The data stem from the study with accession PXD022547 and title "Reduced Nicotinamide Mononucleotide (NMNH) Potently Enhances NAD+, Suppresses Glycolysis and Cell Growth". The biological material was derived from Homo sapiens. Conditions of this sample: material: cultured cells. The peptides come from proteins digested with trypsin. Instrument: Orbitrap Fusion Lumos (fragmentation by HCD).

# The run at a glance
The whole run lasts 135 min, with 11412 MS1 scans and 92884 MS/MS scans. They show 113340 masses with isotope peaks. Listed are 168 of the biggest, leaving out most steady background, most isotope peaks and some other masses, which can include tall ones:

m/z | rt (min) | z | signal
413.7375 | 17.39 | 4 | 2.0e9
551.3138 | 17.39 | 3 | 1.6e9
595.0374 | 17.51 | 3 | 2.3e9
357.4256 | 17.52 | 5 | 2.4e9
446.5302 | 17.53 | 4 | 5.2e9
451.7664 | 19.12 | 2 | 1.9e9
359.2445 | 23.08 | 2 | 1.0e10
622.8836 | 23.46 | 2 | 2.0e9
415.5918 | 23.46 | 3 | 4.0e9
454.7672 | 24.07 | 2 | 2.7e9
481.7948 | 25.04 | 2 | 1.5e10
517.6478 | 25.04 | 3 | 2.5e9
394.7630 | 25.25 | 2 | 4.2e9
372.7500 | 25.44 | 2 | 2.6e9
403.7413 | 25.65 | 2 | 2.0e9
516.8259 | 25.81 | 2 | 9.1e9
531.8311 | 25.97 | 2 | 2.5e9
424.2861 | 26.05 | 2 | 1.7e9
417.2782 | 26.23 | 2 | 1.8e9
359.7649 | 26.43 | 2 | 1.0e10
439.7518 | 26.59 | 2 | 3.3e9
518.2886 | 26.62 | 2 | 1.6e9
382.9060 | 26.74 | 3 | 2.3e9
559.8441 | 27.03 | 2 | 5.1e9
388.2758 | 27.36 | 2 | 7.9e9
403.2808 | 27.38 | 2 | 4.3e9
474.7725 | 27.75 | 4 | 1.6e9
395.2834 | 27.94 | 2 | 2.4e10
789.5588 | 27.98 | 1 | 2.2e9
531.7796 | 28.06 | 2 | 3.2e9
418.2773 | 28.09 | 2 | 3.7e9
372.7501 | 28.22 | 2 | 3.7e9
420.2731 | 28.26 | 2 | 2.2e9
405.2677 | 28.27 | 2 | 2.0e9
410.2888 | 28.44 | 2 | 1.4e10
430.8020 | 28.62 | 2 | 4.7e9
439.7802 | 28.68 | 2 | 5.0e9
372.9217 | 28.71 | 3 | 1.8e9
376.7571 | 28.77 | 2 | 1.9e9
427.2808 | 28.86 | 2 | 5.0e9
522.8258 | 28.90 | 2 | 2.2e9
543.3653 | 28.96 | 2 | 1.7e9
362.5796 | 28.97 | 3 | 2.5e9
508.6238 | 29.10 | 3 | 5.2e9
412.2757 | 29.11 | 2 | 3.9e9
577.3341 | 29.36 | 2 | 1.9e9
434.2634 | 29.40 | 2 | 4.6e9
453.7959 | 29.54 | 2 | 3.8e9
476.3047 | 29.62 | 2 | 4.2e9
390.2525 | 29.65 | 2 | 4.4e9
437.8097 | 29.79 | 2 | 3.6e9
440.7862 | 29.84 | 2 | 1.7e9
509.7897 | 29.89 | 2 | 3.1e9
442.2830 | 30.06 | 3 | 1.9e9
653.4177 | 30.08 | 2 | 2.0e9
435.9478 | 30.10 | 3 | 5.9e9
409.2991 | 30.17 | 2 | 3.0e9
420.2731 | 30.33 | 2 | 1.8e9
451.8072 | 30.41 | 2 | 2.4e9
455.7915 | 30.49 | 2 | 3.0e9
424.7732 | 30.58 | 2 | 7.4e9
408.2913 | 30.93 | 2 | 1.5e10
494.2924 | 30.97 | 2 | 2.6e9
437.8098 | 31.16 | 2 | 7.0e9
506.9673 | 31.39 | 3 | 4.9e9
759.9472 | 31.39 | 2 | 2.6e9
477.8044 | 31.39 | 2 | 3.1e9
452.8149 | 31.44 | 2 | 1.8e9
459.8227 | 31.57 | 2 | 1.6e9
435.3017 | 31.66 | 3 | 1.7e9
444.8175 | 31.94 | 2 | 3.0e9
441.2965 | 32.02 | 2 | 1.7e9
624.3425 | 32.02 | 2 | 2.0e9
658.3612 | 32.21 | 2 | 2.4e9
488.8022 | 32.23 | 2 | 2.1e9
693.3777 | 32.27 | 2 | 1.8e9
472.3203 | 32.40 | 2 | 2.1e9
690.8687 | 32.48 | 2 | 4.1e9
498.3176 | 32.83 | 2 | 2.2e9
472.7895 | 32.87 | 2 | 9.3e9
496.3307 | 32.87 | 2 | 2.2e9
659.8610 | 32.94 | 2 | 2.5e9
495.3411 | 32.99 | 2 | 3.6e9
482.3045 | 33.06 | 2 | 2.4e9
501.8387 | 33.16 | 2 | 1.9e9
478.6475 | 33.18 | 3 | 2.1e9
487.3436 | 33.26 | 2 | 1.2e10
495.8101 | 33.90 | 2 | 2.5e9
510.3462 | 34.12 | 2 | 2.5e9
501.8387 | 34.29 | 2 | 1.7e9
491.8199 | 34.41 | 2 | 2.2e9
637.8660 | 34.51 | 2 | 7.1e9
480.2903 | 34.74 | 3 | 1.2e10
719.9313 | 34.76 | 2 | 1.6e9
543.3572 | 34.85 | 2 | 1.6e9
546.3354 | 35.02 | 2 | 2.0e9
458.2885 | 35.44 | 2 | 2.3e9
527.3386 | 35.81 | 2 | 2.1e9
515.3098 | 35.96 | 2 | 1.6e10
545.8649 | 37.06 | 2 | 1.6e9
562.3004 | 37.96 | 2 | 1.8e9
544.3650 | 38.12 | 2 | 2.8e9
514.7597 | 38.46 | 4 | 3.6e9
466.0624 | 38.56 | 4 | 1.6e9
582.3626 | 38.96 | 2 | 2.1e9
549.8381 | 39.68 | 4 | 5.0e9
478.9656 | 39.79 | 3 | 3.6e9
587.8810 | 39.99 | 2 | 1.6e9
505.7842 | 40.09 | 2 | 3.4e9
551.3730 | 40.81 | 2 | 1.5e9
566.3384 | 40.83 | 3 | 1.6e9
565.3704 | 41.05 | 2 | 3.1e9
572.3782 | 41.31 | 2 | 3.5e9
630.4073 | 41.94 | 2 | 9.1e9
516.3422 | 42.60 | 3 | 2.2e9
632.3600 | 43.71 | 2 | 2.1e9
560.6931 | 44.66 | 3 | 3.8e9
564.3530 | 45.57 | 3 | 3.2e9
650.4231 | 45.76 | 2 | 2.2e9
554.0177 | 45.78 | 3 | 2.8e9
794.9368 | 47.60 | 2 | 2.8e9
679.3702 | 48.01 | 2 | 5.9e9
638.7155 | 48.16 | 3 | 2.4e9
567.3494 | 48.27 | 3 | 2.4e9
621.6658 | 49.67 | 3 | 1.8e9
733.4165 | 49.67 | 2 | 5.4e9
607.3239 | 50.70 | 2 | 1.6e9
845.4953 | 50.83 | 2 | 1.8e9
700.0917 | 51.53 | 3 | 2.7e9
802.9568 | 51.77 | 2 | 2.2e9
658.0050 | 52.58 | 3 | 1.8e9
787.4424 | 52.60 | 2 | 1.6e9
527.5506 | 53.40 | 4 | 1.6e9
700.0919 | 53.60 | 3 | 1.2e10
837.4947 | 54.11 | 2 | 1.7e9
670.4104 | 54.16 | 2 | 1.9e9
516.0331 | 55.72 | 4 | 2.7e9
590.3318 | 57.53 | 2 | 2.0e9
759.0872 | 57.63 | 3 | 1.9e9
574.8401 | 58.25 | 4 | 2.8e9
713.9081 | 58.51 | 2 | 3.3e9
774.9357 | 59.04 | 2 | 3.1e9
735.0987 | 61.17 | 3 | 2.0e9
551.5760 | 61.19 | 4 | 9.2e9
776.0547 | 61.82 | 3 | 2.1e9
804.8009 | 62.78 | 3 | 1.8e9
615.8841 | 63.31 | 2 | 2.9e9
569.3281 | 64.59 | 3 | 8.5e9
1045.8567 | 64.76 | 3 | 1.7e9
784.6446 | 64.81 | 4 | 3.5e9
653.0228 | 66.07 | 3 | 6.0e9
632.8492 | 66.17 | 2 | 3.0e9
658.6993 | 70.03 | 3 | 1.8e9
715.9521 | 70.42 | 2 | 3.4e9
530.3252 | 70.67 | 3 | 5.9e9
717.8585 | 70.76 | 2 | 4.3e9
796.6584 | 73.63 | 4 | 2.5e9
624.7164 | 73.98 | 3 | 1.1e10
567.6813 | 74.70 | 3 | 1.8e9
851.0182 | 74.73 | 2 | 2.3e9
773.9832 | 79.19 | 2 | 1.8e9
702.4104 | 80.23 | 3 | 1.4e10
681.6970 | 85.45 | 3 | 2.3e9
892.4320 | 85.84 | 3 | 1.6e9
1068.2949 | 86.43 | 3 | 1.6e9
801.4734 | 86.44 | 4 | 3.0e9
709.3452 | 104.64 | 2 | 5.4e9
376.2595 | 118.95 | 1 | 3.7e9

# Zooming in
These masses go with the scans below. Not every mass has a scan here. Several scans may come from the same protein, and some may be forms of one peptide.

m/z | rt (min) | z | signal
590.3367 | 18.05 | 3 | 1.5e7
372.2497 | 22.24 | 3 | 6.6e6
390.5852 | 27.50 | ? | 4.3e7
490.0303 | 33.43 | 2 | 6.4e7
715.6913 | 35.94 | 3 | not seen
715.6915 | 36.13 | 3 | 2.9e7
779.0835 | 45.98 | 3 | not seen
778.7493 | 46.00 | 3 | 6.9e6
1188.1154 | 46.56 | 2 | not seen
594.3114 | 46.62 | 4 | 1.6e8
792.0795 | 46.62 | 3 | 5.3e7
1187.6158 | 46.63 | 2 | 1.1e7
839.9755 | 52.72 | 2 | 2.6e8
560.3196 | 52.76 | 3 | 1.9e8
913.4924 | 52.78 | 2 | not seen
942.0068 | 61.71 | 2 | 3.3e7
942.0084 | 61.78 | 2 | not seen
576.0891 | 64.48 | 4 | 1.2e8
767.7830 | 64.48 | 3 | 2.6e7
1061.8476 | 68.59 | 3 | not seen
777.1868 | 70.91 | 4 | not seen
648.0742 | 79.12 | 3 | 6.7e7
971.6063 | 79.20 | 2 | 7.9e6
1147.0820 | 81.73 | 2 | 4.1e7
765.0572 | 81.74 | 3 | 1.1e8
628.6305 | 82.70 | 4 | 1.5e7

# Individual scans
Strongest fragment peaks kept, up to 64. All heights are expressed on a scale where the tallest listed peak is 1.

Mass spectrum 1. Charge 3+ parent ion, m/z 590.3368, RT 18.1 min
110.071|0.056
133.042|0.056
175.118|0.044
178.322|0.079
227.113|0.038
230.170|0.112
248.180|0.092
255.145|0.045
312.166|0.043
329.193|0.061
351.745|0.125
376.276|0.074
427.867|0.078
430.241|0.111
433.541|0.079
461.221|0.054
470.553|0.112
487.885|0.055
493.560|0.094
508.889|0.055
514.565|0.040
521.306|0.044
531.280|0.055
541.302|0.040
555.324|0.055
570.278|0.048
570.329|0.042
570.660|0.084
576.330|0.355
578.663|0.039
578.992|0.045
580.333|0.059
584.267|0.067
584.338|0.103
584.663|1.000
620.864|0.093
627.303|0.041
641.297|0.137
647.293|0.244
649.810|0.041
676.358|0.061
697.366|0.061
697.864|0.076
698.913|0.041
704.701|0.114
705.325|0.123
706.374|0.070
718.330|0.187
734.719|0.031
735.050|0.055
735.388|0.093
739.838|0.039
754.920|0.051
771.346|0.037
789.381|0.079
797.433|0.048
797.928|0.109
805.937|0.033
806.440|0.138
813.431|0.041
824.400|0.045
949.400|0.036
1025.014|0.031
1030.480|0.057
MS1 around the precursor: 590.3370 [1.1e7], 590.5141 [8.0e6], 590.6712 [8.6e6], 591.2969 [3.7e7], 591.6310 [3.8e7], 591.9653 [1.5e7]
Best candidate: SRERPSQPEGLRK[TMT6plex] (low)
Protein: Eukaryotic translation initiation factor 4 gamma 1 (EIF4G1, Q04637), if the peptide is right
Fragment ions:
prec-NH3+++	584.66
y4++	351.75
tag ion	230.17
prec-H2O+++	584.34
y9++	620.86
b12++ isotope	697.86
y1+	376.28
b12++	697.37
y11-NH3++	754.92
b7-NH3+	824.40
y10++	698.91
b2-NH3+	227.11

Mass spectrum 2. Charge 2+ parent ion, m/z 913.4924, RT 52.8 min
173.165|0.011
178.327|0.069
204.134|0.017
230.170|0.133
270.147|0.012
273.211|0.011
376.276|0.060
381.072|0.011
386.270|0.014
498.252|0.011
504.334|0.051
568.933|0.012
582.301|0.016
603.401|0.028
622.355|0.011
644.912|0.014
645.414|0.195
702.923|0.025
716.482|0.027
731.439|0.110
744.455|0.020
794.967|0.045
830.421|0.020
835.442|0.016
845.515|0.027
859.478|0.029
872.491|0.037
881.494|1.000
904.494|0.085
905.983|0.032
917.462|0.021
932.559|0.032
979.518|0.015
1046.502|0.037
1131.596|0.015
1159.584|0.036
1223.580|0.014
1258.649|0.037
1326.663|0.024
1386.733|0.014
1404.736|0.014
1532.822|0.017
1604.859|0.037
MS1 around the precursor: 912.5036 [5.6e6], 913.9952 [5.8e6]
Best candidate: [Acetyl]-M[Oxidation]TMDK[TMT6plex]SELVQK[TMT6plex] (medium); else [Acetyl]-MTM[Oxidation]DK[TMT6plex]SELVQK[TMT6plex] (very low)
Positional isomers that this scan does not fully resolve.
Protein: 14-3-3 protein beta/alpha (YWHAB, P31946)
Fragment ions, taking the likeliest candidate:
prec-CH4SO++	881.49
y7++	645.41
tag ion	230.17
prec-H2O++	904.49
y1+	376.28
y2+	504.33
b7-CH4SO+	1046.50
b9-CH4SO+	1258.65
b8-CH4SO+	1159.58
y6+	932.56
y3+	603.40
y5+	845.52
y4+	716.48
y8++	702.92
b6-CH4SO+	917.46
b5-CH4SO+	830.42
b8+	1223.58

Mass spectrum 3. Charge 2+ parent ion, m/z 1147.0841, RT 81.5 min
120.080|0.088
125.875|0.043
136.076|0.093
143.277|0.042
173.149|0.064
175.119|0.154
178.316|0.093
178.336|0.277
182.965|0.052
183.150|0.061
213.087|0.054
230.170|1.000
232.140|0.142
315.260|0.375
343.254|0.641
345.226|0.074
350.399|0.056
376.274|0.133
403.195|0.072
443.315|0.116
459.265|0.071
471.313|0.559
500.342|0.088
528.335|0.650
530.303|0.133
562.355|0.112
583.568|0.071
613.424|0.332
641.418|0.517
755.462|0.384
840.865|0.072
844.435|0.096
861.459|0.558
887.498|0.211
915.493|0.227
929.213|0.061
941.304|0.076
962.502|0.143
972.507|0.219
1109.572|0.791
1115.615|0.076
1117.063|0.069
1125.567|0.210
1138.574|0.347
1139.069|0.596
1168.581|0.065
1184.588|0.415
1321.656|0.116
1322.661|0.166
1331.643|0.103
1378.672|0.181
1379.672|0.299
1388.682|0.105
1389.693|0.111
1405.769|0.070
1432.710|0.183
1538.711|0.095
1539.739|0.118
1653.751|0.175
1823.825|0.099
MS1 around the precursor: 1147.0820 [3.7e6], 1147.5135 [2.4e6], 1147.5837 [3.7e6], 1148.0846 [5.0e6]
Best candidate: [TMT6plex]-LQGINC[Carbamidomethyl]GPDFTPSFANLGR (high)
Protein: Eukaryotic translation initiation factor 4 gamma 1 (EIF4G1, Q04637)
Fragment ions:
tag ion	230.17
y10+	1109.57
b3+	528.34
b1+	343.25
prec-NH3++ isotope	1139.07
b2+	471.31
y8+	861.46
b4+	641.42
b9+	1184.59
b5+	755.46
a1+	315.26
prec-NH3++	1138.57
a4+	613.42
y13+ isotope	1379.67
b6+	915.49
b7+	972.51
a6+	887.50
b11+	1432.71
y13+	1378.67
y12+ isotope	1322.66
y1+	175.12
y9+	962.50
y2+	232.14
y5+	530.30
a2+	443.32
y12+	1321.66
y8-NH3+	844.44
y14+	1538.71
a3+	500.34
immonium F	120.08
y3+	345.23
PSFA internal	403.20
y4+	459.27
PD internal	213.09

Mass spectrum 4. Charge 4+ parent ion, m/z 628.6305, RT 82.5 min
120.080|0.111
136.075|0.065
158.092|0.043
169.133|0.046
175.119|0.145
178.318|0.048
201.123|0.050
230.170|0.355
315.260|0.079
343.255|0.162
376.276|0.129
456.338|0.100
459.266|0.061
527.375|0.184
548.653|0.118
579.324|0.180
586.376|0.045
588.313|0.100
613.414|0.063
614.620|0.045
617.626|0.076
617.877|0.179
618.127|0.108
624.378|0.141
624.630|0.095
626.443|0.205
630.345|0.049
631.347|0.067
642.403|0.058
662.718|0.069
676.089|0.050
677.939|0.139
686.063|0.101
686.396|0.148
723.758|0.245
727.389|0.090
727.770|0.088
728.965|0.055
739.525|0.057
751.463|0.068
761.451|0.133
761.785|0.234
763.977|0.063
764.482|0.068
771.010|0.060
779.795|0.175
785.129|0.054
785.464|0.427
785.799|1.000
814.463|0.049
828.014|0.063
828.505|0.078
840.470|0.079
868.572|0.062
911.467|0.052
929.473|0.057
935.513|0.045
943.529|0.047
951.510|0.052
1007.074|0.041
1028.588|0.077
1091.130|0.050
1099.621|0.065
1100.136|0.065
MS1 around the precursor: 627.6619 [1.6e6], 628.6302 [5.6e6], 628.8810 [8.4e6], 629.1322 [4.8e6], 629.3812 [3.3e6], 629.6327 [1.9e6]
Best candidate: [TMT6plex]-LIAVLEK[TMT6plex]ETAQLREQVGR (high)
Protein: Tax1-binding protein 1 (TAX1BP1, Q86VP1)
Fragment ions:
tag ion	230.17
y17+++	723.76
b4+	626.44
b3+	527.38
y10++	579.32
b17+++	779.80
b1+	343.26
y16+++ isotope	686.40
y1+	175.12
prec-NH3++++	624.38
b8++	677.94
y12+++	548.65
y16+++	686.06
b2+	456.34
y5+	588.31
prec-NH3++++ isotope	624.63
y6-NH3+	727.39
b15+++	727.77
a1+	315.26
y7-NH3+	840.47
y16++	1028.59
b10++ isotope	764.48
b10++	763.98
b7++	613.41
b11++	828.01
b6+	868.57
y4+	459.27
b5+	739.53
y14++	943.53
y1-NH3+	158.09

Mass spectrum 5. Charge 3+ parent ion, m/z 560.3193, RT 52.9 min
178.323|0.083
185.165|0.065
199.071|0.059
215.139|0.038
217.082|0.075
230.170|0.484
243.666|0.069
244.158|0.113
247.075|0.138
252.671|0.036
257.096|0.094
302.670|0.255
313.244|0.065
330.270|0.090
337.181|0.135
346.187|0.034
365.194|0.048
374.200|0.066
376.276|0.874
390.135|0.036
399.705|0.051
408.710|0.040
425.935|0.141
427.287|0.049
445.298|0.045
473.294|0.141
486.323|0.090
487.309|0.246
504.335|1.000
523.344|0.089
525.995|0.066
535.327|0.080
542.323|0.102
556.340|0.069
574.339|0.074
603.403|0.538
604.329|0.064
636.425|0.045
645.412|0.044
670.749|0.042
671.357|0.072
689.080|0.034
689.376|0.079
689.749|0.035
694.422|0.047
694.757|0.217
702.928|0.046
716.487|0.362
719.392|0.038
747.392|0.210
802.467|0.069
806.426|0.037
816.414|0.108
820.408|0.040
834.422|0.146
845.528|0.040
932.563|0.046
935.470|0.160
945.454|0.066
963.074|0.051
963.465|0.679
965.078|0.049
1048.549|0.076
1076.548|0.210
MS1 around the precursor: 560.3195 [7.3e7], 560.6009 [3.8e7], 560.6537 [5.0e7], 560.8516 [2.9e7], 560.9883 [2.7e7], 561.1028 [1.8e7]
Best candidate: [Acetyl]-TMDK[TMT6plex]SELVQK[TMT6plex] (high)
Protein: 14-3-3 protein beta/alpha (YWHAB, P31946)
Fragment ions:
y2+	504.34
y1+	376.28
b6+	963.47
y3+	603.40
tag ion	230.17
y4+	716.49
y2-NH3+	487.31
b7+	1076.55
b4+	747.39
a6+	935.47
b5+	834.42
DK[TMT6plex] internal	473.29
MD internal	247.08
y2-NH3++	244.16
b5-H2O+	816.41
b2-H2O+	257.10
y2-H2O+	486.32
a7+	1048.55
SE internal	217.08
K[TMT6plex]SE internal	574.34
b4++	374.20
b6-H2O+	945.45
MDK[TMT6plex] internal	604.33
SE-H2O internal	199.07
K[TMT6plex]S-H2O internal	427.29
b4-H2O++	365.19
y8++	702.93
y6+	932.56
K[TMT6plex]S internal	445.30
y7++	645.41
b5-H2O++	408.71
y5+	845.53
a4+	719.39
a5+	806.43
y2++	252.67
b3+	390.14

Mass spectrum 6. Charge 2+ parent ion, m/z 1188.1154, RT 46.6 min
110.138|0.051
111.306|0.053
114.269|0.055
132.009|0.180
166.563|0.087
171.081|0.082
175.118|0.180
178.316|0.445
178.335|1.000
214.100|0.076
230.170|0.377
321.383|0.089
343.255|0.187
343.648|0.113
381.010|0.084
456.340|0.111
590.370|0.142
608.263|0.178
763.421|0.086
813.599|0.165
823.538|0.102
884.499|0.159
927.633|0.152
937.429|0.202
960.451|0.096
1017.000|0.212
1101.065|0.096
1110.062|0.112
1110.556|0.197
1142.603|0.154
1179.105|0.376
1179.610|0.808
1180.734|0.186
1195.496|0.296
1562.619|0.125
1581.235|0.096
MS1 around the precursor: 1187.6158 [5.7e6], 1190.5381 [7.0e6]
Best candidate: [TMT6plex]-LLK[TMT6plex]NHDEESLEC[Carbamidomethyl]LC[Carbamidomethyl]R with an M+1 precursor (high)
Protein: Eukaryotic translation initiation factor 4 gamma 1 (EIF4G1, Q04637) (or a close relative)
Fragment ions:
prec-NH3++ isotope	1179.61
tag ion	230.17
prec-NH3++	1179.11
y9+	1195.50
y7+	937.43
b1+	343.26
y1+	175.12
y4+	608.26
b3+	813.60
b4+	927.63
b2+	456.34

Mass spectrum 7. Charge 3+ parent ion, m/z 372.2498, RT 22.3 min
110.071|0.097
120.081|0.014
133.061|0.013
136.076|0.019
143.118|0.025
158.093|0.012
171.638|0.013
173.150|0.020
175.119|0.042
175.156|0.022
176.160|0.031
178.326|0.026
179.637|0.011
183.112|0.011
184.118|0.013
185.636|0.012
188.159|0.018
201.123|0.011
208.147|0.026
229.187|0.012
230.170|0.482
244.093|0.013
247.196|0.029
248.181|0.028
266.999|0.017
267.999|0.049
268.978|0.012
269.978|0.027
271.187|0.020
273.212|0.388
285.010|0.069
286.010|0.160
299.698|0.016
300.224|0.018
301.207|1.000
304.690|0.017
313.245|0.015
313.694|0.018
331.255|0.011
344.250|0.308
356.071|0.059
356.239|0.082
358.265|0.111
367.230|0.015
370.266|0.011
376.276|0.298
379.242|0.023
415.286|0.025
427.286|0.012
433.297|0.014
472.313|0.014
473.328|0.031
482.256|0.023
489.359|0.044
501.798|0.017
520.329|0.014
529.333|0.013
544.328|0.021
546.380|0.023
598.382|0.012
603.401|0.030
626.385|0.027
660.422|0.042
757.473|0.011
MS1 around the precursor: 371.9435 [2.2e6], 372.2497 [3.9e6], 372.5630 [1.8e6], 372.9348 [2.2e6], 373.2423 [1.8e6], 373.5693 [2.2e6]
Best candidate: K[TMT6plex]PGGGLK[TMT6plex] (medium); else [TMT6plex]-KPGGGLK[TMT6plex] (very low)
Positional isomers that this scan does not fully resolve.
Protein: Inter-alpha-trypsin inhibitor heavy chain H4 (ITIH4, Q3T052, Bos taurus), a common contaminant
Fragment ions, taking the likeliest candidate:
tag ion	230.17
y1+	376.28
y1-H2O+	358.27
y2+	489.36
y5+	660.42
y4+	603.40
b5+	626.39
y6++	379.24
y3+	546.38
b5++	313.69
b5-H2O++	304.69
a5+	598.38
y6+	757.47

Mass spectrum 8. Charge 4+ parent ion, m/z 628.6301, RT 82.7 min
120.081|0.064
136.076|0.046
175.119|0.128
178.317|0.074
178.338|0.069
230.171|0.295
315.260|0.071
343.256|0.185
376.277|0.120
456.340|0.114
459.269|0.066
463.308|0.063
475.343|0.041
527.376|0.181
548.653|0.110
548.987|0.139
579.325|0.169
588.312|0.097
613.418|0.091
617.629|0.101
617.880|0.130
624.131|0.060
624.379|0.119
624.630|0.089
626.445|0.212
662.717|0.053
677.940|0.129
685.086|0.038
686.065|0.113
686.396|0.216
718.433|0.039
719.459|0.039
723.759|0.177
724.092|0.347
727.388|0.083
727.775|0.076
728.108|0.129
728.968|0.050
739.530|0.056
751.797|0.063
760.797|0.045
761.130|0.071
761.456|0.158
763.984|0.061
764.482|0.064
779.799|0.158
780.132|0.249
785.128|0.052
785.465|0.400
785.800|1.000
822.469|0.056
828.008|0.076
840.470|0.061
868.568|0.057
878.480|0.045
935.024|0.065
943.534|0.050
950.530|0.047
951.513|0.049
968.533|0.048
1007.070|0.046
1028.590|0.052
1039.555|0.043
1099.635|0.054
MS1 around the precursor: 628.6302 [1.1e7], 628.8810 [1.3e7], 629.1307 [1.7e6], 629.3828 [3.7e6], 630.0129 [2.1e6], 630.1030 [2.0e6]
Same precursor as scan 4 and at about the same time. The peaks in common include that scan's y4+, y5+, y10++, y12+++, y14++, y16++, y16+++ and y17+++.
Best candidate: [TMT6plex]-LIAVLEK[TMT6plex]ETAQLREQVGR (high)
Protein: Tax1-binding protein 1 (TAX1BP1, Q86VP1)
Fragment ions:
y17+++ isotope	724.09
tag ion	230.17
b17+++ isotope	780.13
y16+++ isotope	686.40
b4+	626.45
b1+	343.26
b3+	527.38
y17+++	723.76
y10++	579.33
b17+++	779.80
y12+++ isotope	548.99
b15+++ isotope	728.11
b8++	677.94
y1+	175.12
prec-NH3++++	624.38
b2+	456.34
y16+++	686.07
y12+++	548.65
y5+	588.31
b7++	613.42
prec-NH3++++ isotope	624.63
y6-NH3+	727.39
b11++	828.01
b15+++	727.78
b16+++ isotope	761.13
a1+	315.26
y4+	459.27
y14-NH3++	935.02
b10++ isotope	764.48
y7-NH3+	840.47
b10++	763.98
prec-H2O++++	624.13
b6+	868.57
y12++	822.47
b5+	739.53
y16++	1028.59
y14++	943.53
y8-NH3+	968.53
y13-NH3++	878.48
b16+++	760.80
b9-H2O++	719.46
b14+++	685.09

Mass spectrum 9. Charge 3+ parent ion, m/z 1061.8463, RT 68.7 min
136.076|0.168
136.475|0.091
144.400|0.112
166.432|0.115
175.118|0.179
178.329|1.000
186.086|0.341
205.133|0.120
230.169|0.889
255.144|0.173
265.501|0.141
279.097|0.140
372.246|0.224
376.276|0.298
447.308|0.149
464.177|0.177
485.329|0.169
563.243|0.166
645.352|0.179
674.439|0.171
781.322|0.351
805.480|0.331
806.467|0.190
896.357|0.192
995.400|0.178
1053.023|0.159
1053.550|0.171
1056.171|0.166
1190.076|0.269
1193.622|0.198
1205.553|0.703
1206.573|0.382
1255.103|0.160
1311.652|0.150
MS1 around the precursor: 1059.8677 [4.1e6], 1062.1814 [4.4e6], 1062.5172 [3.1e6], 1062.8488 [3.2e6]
Best candidate: ANYDVLESQK[TMT6plex]GIGMNEPLVDC[Carbamidomethyl]EGYPR (fairly high)
Protein: 26S proteasome non-ATPase regulatory subunit 9 (PSMD9, O00233)
Fragment ions:
tag ion	230.17
y10+	1205.55
y6+	781.32
b2+	186.09
y19++	1190.08
y7+	896.36
y1+	175.12
b4+	464.18
y2-NH3+	255.14
immonium Y	136.08
prec-NH3+++	1056.17
b5+	563.24

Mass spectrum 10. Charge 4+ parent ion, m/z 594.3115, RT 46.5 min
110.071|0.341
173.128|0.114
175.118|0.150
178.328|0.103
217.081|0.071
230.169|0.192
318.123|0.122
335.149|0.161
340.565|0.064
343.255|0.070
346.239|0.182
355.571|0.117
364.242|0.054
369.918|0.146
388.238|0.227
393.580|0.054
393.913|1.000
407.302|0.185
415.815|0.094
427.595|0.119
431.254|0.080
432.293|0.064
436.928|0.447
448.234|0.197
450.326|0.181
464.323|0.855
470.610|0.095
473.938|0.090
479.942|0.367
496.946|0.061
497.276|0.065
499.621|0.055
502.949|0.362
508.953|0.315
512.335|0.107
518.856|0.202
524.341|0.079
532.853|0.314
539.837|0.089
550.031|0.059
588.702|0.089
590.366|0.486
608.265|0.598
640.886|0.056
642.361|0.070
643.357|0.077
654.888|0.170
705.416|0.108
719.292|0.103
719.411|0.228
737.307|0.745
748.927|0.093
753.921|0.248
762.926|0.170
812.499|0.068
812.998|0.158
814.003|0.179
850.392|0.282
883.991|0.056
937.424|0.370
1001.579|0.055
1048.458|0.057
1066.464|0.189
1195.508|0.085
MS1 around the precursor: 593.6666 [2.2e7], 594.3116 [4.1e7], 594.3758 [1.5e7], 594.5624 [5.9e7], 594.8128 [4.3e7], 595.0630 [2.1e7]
Best candidate: [TMT6plex]-LLK[TMT6plex]NHDEESLEC[Carbamidomethyl]LC[Carbamidomethyl]R (high)
Protein: Eukaryotic translation initiation factor 4 gamma 1 (EIF4G1, Q04637) (or a close relative)
Fragment ions:
b6+++	393.91
b4++	464.32
y5+	737.31
y4+	608.27
b6++	590.37
b7+++	436.93
y7+	937.42
b8+++	479.94
immonium H	110.07
b9+++	508.95
b5++	532.85
y6+	850.39
b9-H2O++	753.92
b8++	719.41
y3+	448.23
tag ion	230.17
y8+	1066.46
b3++	407.30
b7++	654.89
b9++	762.93
y2+	335.15
y1+	175.12
y2-NH3+	318.12
b5+++	355.57
y5-H2O+	719.29
y9+	1195.51
b5-NH3++	524.34
ES internal	217.08
b1+	343.26
y8-H2O+	1048.46
b11++	883.99

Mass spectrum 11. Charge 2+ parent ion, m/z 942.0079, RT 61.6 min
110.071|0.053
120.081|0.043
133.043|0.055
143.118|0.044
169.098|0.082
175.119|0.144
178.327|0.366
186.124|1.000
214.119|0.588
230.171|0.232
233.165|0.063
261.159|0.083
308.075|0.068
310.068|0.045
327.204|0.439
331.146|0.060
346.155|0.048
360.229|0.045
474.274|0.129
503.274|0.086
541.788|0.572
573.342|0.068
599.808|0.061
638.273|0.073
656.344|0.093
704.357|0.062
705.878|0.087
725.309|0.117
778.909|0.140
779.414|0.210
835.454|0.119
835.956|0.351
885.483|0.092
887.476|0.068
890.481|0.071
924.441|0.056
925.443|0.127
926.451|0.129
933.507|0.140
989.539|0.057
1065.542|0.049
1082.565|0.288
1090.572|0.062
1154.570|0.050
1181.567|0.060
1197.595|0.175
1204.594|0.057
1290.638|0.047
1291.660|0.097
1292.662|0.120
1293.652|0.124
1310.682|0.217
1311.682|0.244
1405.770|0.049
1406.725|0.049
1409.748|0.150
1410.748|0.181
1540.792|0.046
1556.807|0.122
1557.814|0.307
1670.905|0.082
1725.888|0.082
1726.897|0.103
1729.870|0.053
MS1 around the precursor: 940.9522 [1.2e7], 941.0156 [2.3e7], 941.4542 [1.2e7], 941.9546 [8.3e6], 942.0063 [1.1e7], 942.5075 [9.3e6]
Best candidate: NVIFVIDK[TMT6plex]SGSMMGR (high)
Protein: Inter-alpha-trypsin inhibitor heavy chain H4 (ITIH4, Q3T052, Bos taurus), a common contaminant
Fragment ions:
a2+	186.12
b2+	214.12
y8++	541.79
b3+	327.20
y8+	1082.57
y10+ isotope	1311.68
tag ion	230.17
y10+	1310.68
y12++ isotope	779.41
y11+ isotope	1410.75
y9+	1197.60
y11+	1409.75
y1+	175.12
y12++	778.91
b4+	474.27
y10-NH3+	1293.65
y12+	1556.81
y10-H2O+	1292.66
y13++	835.45
y7+	725.31
IF internal	261.16
y6+	638.27
b5+	573.34
IF-CO internal	233.17
y8-NH3+	1065.54
y3-NH3+	346.16
VIF internal	360.23
immonium F	120.08

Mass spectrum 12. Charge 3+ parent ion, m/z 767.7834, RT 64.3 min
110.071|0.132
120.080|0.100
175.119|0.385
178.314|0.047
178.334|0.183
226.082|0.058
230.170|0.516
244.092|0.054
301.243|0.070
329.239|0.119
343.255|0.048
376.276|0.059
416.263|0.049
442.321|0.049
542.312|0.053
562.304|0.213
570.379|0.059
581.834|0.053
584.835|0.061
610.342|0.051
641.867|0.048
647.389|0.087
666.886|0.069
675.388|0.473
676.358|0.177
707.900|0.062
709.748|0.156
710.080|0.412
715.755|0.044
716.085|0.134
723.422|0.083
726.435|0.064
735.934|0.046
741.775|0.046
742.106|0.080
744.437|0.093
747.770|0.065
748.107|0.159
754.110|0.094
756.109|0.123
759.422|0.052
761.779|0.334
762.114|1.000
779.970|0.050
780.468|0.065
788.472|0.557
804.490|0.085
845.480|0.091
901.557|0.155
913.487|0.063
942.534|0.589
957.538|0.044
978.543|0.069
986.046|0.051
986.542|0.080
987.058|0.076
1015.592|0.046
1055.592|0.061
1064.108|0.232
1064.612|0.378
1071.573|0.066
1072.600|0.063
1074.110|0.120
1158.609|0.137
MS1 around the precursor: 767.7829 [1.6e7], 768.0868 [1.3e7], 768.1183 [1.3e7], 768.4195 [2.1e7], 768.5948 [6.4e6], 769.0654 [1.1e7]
Best candidate: [TMT6plex]-VTMDK[TMT6plex]EGLLLLSRPDR (high)
Protein: Inter-alpha-trypsin inhibitor heavy chain H4 (ITIH4, Q3T052, Bos taurus), a common contaminant
Fragment ions:
prec-NH3+++	762.11
tag ion	230.17
y1+	175.12
b15++ isotope	1064.61
prec-H2O+++	761.78
b15++	1064.11
b4+	676.36
b1+	329.24
y12-H2O++	804.49
b9++	723.42
y15++	987.06
a1+	301.24
b8++	666.89
y15-NH3++	978.54
b10++ isotope	780.47
b15-NH3++	1055.59
b6++	581.83
b7++	610.34
b10++	779.97
b5-H2O+	1015.59

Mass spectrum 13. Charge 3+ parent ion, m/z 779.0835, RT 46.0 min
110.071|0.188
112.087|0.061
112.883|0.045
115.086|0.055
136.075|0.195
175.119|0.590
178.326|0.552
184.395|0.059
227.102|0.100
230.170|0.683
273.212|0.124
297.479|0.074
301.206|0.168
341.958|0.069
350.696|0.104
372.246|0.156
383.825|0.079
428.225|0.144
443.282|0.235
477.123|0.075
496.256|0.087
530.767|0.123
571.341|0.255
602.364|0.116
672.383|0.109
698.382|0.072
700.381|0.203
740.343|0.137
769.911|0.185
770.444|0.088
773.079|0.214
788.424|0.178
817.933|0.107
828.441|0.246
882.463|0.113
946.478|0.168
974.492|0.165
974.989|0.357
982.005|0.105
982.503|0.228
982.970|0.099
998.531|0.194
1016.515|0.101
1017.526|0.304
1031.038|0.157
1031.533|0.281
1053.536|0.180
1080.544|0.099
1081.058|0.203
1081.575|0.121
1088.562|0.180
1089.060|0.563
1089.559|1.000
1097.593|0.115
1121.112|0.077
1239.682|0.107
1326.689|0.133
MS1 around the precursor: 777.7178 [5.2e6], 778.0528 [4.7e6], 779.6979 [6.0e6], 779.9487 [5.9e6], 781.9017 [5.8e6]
Best candidate: [TMT6plex]-AAAQEQYSAAVARGESAGLVR with an M+1 precursor (high)
Protein: Inter-alpha-trypsin inhibitor heavy chain H4 (ITIH4, Q3T052, Bos taurus), a common contaminant
Fragment ions:
tag ion	230.17
y1+	175.12
b18++ isotope	974.99
y20++	1017.53
b19++ isotope	1031.53
b4+	571.34
b6+	828.44
b3+	443.28
y19++ isotope	982.50
prec-NH3+++	773.08
b5+	700.38
immonium Y	136.08
y10-NH3+	998.53
y8+	788.42
y18++	946.48
b1+	301.21
b18++	974.49
b19++	1031.04
b2+	372.25
y14-NH3+	1326.69
a1+	273.21
y6+	602.36
y11-NH3+	1097.59
y17++	882.46
y14++	672.38
y13-NH3+	1239.68
y16++	817.93
y19++	982.01
immonium R-NH3	112.09

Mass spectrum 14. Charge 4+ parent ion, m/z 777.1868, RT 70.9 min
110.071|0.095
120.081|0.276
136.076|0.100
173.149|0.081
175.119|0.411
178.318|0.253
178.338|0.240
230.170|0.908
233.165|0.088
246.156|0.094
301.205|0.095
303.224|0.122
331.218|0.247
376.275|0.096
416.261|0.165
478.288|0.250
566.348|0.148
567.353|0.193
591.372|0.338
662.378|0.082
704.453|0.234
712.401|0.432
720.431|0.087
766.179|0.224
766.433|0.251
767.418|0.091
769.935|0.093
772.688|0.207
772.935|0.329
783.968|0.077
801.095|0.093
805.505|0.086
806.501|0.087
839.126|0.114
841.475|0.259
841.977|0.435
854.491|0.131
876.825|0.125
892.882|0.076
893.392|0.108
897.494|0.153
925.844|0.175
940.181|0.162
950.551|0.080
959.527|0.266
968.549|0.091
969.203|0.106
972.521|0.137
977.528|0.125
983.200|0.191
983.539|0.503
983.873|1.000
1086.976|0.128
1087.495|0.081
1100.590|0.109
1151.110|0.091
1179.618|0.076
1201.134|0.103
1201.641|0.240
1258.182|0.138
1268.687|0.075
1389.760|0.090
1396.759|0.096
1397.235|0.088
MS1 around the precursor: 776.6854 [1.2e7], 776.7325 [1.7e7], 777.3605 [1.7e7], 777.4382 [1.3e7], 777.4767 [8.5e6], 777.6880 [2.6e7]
Best candidate: [TMT6plex]-TFLLTTSSK[TMT6plex]EDTC[Carbamidomethyl]FLK[TMT6plex]EQLR with an M+1 precursor (fairly high)
Protein: Tax1-binding protein 1 (TAX1BP1, Q86VP1)
Fragment ions:
tag ion	230.17
b11++ isotope	841.98
y9++	712.40
y1+	175.12
b3+	591.37
prec-NH3++++ isotope	772.94
immonium F	120.08
b11++	841.48
b2+	478.29
b1+	331.22
y16++ isotope	1201.64
b4+	704.45
prec-NH3++++	772.69
y3+	416.26
b19+++	977.53
a1+	303.22
y16++	1201.13
y16+++	801.10
y15+++	767.42
b5+ isotope	806.50
b5+	805.51
b10++	783.97

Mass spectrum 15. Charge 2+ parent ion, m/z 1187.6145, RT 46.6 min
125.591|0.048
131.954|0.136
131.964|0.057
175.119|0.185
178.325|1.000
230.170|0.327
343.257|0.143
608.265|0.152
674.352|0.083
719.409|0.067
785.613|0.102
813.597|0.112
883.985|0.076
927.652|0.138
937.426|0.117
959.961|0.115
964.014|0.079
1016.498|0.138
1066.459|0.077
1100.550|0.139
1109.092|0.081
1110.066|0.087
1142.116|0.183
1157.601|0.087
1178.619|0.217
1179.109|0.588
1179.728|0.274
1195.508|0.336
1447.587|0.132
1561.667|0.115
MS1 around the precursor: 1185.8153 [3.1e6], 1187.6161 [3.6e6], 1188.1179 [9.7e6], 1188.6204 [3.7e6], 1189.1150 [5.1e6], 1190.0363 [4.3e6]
Same neutral mass as scan 10, at another charge and at about the same time. Shared peaks include that scan's b1+, b8++, b11++, y1+, y4+, y7+, y8+ and y9+.
Best candidate: [TMT6plex]-LLK[TMT6plex]NHDEESLEC[Carbamidomethyl]LC[Carbamidomethyl]R (high)
Protein: Eukaryotic translation initiation factor 4 gamma 1 (EIF4G1, Q04637) (or a close relative)
Fragment ions:
prec-NH3++	1179.11
y9+	1195.51
tag ion	230.17
b6+	1179.73
prec-H2O++	1178.62
y1+	175.12
y4+	608.27
b1+	343.26
b14++	1100.55
y14++	1016.50
b4+	927.65
y11+	1447.59
y7+	937.43
y12+	1561.67
y13++	959.96
b3+	813.60
a3+	785.61
b12++	964.01
y8+	1066.46
b11++	883.99
b8++	719.41

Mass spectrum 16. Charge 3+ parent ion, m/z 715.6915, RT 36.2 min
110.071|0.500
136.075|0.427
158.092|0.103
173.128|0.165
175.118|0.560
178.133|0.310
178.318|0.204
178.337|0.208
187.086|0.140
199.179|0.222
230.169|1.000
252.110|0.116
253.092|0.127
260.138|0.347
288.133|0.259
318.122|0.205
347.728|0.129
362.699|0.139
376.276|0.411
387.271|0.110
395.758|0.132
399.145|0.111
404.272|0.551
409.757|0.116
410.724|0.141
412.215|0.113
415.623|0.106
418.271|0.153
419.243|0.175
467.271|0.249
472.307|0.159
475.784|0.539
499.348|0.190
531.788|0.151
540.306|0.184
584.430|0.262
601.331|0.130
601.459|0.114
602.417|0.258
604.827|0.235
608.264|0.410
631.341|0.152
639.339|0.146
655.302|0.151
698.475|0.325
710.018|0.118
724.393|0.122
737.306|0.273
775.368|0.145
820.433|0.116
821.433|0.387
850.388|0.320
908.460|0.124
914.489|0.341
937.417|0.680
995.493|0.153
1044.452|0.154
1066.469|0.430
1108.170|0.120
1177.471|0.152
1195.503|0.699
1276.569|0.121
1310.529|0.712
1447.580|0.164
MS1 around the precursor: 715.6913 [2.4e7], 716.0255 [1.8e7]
Relative to scan 15, the neutral mass is about 229.16 Da lighter. The peaks in common include scan 15's y1+, y4+, y7+, y8+, y9+ and y11+. Moved by the same mass, divided by the ion's charge: scan 15's b3+ to 584.43, b4+ to 698.48, b8++ to 604.83.
Best candidate: LLK[TMT6plex]NHDEESLEC[Carbamidomethyl]LC[Carbamidomethyl]R (high)
Protein: Eukaryotic translation initiation factor 4 gamma 1 (EIF4G1, Q04637) (or a close relative)
Fragment ions:
tag ion	230.17
y10+	1310.53
y9+	1195.50
y7+	937.42
y1+	175.12
b6++	475.78
immonium H	110.07
y8+	1066.47
y4+	608.26
b4+	698.48
y6+	850.39
y5+	737.31
b3+	584.43
b6-NH3++	467.27
b8++	604.83
a2+	199.18
y2-NH3+	318.12
b7++	540.31
y11+	1447.58
K[TMT6plex]N internal	472.31
b5++	418.27
b7-NH3++	531.79
b9-H2O++	639.34
HD internal	253.09
K[TMT6plex]NHD internal	724.39
prec-NH3+++	710.02
NH internal	252.11
b5-NH3++	409.76
y1-NH3+	158.09

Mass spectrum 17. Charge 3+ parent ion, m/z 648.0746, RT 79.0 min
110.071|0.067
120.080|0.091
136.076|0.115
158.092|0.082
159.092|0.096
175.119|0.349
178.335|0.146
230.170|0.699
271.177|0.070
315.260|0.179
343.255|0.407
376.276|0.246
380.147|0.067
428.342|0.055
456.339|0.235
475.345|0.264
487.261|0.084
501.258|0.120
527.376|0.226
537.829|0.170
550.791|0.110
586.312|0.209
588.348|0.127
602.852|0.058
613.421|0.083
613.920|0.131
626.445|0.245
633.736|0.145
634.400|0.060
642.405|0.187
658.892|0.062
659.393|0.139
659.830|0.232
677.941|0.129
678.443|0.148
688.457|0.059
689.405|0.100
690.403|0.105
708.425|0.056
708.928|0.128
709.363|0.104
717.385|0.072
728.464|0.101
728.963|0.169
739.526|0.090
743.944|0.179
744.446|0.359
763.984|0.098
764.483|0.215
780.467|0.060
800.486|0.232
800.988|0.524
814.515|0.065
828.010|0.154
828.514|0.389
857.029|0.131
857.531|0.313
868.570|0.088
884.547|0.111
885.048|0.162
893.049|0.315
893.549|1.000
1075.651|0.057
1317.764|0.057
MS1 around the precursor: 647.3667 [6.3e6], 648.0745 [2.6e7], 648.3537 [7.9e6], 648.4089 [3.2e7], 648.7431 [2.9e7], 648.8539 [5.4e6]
Compared with scan 8, the neutral mass is about 569.29 Da lighter. Recurring here: that scan's b4+, b5+, b6+, b7++, b8++, b10++, b11++ and y1+. Moved by the same mass, divided by the ion's charge: scan 8's y12++ to 537.83 (y7++ here), y14++ to 658.89 (y9++ here), y16++ to 743.94 (y11++ here).
Best candidate: [TMT6plex]-LIAVLEK[TMT6plex]ETAQLR (high)
Protein: Tax1-binding protein 1 (TAX1BP1, Q86VP1)
Fragment ions:
tag ion	230.17
b1+	343.26
y1+	175.12
b4+	626.45
b2+	456.34
y12++	800.49
b3+	527.38
prec-NH3+++	642.41
a1+	315.26
y11++	743.94
y7++	537.83
b9++ isotope	728.96
b12++ isotope	885.05
b11++	828.01
b8++ isotope	678.44
K[TMT6plex]ETA internal	659.39
b8++	677.94
y5+	588.35
b12++	884.55
b9++	728.46
b10++	763.98
b5+	739.53
b6+	868.57
b7++	613.42
y1-NH3+	158.09
y6+	717.39
y2-NH3+	271.18
y9++	658.89
y10++	708.43
a2+	428.34

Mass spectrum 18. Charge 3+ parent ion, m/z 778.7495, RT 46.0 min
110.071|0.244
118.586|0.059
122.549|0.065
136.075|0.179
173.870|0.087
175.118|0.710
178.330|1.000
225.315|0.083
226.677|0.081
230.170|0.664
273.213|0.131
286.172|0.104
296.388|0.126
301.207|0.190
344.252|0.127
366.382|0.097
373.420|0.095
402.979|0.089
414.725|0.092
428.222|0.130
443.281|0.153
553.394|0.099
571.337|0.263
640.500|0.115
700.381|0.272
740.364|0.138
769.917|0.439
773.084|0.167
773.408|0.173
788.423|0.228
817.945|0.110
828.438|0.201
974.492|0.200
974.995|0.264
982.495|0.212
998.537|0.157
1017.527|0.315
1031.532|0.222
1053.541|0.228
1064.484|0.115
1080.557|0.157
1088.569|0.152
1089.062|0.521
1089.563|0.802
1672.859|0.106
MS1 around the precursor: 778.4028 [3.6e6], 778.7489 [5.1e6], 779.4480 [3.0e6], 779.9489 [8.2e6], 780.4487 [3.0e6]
Best candidate: [TMT6plex]-AAAQEQYSAAVARGESAGLVR (fairly high)
Protein: Inter-alpha-trypsin inhibitor heavy chain H4 (ITIH4, Q3T052, Bos taurus), a common contaminant
Fragment ions:
y1+	175.12
tag ion	230.17
y20++	1017.53
b5+	700.38
b18++ isotope	975.00
b4+	571.34
y8+	788.42
b6+	828.44
b18++	974.49
b1+	301.21
immonium Y	136.08
b20++	1080.56
y10-NH3+	998.54
b3+	443.28
a1+	273.21
a2+	344.25

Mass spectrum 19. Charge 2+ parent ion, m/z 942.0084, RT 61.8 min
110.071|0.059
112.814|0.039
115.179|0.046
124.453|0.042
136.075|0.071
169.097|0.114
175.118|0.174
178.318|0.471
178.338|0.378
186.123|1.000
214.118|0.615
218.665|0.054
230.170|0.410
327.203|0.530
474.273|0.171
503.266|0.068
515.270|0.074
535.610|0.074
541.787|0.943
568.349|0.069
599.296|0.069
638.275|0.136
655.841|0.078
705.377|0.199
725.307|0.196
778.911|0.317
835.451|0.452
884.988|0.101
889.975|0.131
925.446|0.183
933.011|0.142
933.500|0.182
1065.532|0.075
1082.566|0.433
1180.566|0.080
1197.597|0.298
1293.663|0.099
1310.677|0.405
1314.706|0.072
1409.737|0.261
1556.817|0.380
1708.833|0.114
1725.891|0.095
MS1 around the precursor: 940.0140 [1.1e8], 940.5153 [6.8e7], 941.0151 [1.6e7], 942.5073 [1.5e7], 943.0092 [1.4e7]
The same precursor as scan 11 and at about the same time. The peaks in common include that scan's y8+, y8++, y9+, y10+, y11+, y12+, y12++ and y13++.
Best candidate: NVIFVIDK[TMT6plex]SGSMMGR (high)
Protein: Inter-alpha-trypsin inhibitor heavy chain H4 (ITIH4, Q3T052, Bos taurus), a common contaminant
Fragment ions:
a2+	186.12
y8++	541.79
b2+	214.12
b3+	327.20
y13++	835.45
y8+	1082.57
tag ion	230.17
y10+	1310.68
y12+	1556.82
y12++	778.91
y9+	1197.60
y11+	1409.74
y11++	705.38
y7+	725.31
prec-NH3++	933.50
y1+	175.12
b4+	474.27
prec-H2O++	933.01
y6+	638.28
y14++	884.99
y10-NH3+	1293.66
y9-NH3+	1180.57
y10++	655.84
y8-NH3+	1065.53
y9++	599.30

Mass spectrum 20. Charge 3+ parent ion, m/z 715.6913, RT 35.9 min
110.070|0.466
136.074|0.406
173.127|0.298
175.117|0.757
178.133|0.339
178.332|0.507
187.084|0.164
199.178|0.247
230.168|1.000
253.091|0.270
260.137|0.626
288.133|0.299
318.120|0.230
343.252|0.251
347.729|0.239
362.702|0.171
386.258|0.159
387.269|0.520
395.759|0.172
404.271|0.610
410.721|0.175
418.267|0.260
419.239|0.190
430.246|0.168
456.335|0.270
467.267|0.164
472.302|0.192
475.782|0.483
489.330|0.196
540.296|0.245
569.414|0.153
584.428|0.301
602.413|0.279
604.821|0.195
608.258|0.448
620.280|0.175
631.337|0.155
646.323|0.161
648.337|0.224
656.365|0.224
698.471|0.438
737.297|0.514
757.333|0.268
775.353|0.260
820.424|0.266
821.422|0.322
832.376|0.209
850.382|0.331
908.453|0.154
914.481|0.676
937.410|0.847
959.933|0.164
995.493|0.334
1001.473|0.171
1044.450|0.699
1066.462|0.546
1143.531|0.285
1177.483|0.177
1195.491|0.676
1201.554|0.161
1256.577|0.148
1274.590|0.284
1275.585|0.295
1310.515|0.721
The same precursor as scan 16 and at about the same time. Shared peaks include that scan's y1+, y4+, y5+, y6+, y7+, y8+, y9+ and y10+.
Best candidate: LLK[TMT6plex]NHDEESLEC[Carbamidomethyl]LC[Carbamidomethyl]R (high)
Protein: Eukaryotic translation initiation factor 4 gamma 1 (EIF4G1, Q04637) (or a close relative)
Fragment ions:
tag ion	230.17
y7+	937.41
y1+	175.12
y10+	1310.52
y9+	1195.49
y8+	1066.46
y5+	737.30
b6++	475.78
immonium H	110.07
y4+	608.26
b4+	698.47
y6+	850.38
b3+	584.43
HD internal	253.09
b5++	418.27
a2+	199.18
b7++	540.30
y2-NH3+	318.12
b9++	648.34
y6-H2O+	832.38
b8++	604.82
K[TMT6plex]N internal	472.30
y9-H2O+	1177.48
b6-NH3++	467.27
y13++	959.93

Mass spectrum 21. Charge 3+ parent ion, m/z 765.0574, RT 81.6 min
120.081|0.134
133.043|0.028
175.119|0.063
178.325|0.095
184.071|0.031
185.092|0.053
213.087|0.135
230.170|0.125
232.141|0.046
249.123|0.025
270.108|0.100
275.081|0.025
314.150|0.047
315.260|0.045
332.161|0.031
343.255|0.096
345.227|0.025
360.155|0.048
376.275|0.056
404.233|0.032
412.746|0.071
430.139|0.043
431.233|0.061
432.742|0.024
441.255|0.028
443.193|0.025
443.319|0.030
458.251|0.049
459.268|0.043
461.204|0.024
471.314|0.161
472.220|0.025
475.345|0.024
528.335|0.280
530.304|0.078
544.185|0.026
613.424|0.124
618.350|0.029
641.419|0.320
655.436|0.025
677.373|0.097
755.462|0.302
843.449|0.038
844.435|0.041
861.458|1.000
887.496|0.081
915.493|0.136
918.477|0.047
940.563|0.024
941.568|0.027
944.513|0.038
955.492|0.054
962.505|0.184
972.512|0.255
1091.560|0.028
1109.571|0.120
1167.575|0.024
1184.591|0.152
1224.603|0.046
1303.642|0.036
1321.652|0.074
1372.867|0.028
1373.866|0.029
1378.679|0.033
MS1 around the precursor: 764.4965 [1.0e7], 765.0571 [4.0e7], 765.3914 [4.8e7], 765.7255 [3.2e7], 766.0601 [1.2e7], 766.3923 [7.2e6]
Same neutral mass as scan 3, in a different charge state and at about the same time. Recurring here: scan 3's y3+, y4+, y5+, y8+, y9+, y10+, y12+ and y13+.
Best candidate: [TMT6plex]-LQGINC[Carbamidomethyl]GPDFTPSFANLGR (high)
Protein: Eukaryotic translation initiation factor 4 gamma 1 (EIF4G1, Q04637)
Fragment ions:
y8+	861.46
b4+	641.42
b5+	755.46
b3+	528.34
b7+	972.51
y9+	962.51
b2+	471.31
b9+	1184.59
b6+	915.49
PD internal	213.09
immonium F	120.08
tag ion	230.17
a4+	613.42
y10+	1109.57
GPD internal	270.11
y6+	677.37
b1+	343.26
a6+	887.50
y5+	530.30
y12+	1321.65
y1+	175.12
y8++	431.23
b7-NH3+	955.49
PS internal	185.09
PDF internal	360.16
PSF-H2O internal	314.15
y11+	1224.60
y2+	232.14
a1+	315.26
y4+	459.27
C[Carbamidomethyl]GPD internal	430.14
y8-NH3+	844.44
a7+	944.51
y8-H2O+	843.45
y12-H2O+	1303.64
y13+	1378.68
PSF internal	332.16
a2+	443.32
immonium C(cam)	133.04
y10-H2O+	1091.56
y4-H2O+	441.26
FT internal	249.12
y3+	345.23
NC[Carbamidomethyl] internal	275.08
b9-NH3+	1167.58
PDFT internal	461.20

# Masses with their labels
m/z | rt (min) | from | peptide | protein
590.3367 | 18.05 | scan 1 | SRERPSQPEGLRK[TMT6plex] (uncertain) | EIF4G1, if the peptide is right
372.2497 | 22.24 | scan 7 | K[TMT6plex]PGGGLK[TMT6plex] (site uncertain) | ITIH4 of Bos taurus, a contaminant
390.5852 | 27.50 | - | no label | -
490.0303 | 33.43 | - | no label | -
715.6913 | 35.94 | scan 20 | LLK[TMT6plex]NHDEESLEC[Carbamidomethyl]LC[Carbamidomethyl]R | EIF4G1 (or a close relative)
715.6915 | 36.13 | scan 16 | LLK[TMT6plex]NHDEESLEC[Carbamidomethyl]LC[Carbamidomethyl]R | EIF4G1 (or a close relative)
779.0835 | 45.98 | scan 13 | [TMT6plex]-AAAQEQYSAAVARGESAGLVR with an M+1 precursor | ITIH4 of Bos taurus, a contaminant
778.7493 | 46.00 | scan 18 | [TMT6plex]-AAAQEQYSAAVARGESAGLVR | ITIH4 of Bos taurus, a contaminant
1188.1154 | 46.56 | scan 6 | [TMT6plex]-LLK[TMT6plex]NHDEESLEC[Carbamidomethyl]LC[Carbamidomethyl]R with an M+1 precursor | EIF4G1 (or a close relative)
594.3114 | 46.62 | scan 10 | [TMT6plex]-LLK[TMT6plex]NHDEESLEC[Carbamidomethyl]LC[Carbamidomethyl]R | EIF4G1 (or a close relative)
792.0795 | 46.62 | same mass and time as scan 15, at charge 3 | [TMT6plex]-LLK[TMT6plex]NHDEESLEC[Carbamidomethyl]LC[Carbamidomethyl]R | EIF4G1 (or a close relative)
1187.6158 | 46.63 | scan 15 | [TMT6plex]-LLK[TMT6plex]NHDEESLEC[Carbamidomethyl]LC[Carbamidomethyl]R | EIF4G1 (or a close relative)
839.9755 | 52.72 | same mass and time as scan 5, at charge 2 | [Acetyl]-TMDK[TMT6plex]SELVQK[TMT6plex] | YWHAB
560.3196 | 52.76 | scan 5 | [Acetyl]-TMDK[TMT6plex]SELVQK[TMT6plex] | YWHAB
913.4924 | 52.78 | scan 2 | [Acetyl]-M[Oxidation]TMDK[TMT6plex]SELVQK[TMT6plex] (site uncertain) | YWHAB
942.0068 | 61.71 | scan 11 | NVIFVIDK[TMT6plex]SGSMMGR | ITIH4 of Bos taurus, a contaminant
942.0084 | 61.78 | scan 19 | NVIFVIDK[TMT6plex]SGSMMGR | ITIH4 of Bos taurus, a contaminant
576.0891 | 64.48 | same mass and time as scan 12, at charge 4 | [TMT6plex]-VTMDK[TMT6plex]EGLLLLSRPDR | ITIH4 of Bos taurus, a contaminant
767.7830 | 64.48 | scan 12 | [TMT6plex]-VTMDK[TMT6plex]EGLLLLSRPDR | ITIH4 of Bos taurus, a contaminant
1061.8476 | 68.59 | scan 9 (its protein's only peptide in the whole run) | ANYDVLESQK[TMT6plex]GIGMNEPLVDC[Carbamidomethyl]EGYPR | PSMD9 (rests on one peptide)
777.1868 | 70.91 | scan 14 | [TMT6plex]-TFLLTTSSK[TMT6plex]EDTC[Carbamidomethyl]FLK[TMT6plex]EQLR with an M+1 precursor | TAX1BP1
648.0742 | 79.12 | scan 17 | [TMT6plex]-LIAVLEK[TMT6plex]ETAQLR | TAX1BP1
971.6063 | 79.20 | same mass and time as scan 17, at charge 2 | [TMT6plex]-LIAVLEK[TMT6plex]ETAQLR | TAX1BP1
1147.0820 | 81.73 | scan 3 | [TMT6plex]-LQGINC[Carbamidomethyl]GPDFTPSFANLGR | EIF4G1
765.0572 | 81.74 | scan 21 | [TMT6plex]-LQGINC[Carbamidomethyl]GPDFTPSFANLGR | EIF4G1
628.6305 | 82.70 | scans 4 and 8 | [TMT6plex]-LIAVLEK[TMT6plex]ETAQLREQVGR | TAX1BP1

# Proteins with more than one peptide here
- Scans 2 and 5: 2 peptides of 14-3-3 protein beta/alpha (YWHAB, P31946). These scans cover residues 1-11 of its 246 residues.
- Scans 3, 6, 10, 15, 16, 20 and 21: 2 peptides of Eukaryotic translation initiation factor 4 gamma 1 (EIF4G1, Q04637). These scans cover residues 657-675 and 923-937 of its 1599 residues. 1 of the peptides could also come from a close relative. Scan 1 may belong here too.
- Scans 4, 8, 14 and 17: 3 peptides of Tax1-binding protein 1 (TAX1BP1, Q86VP1). These scans cover residues 167-184 and 338-357 of its 789 residues.
- Scans 7, 11, 12, 13, 18 and 19: 4 peptides of Inter-alpha-trypsin inhibitor heavy chain H4 (ITIH4, Q3T052, Bos taurus), a common contaminant. These scans cover residues 100-120, 275-289, 637-643 and 813-828 of its 916 residues.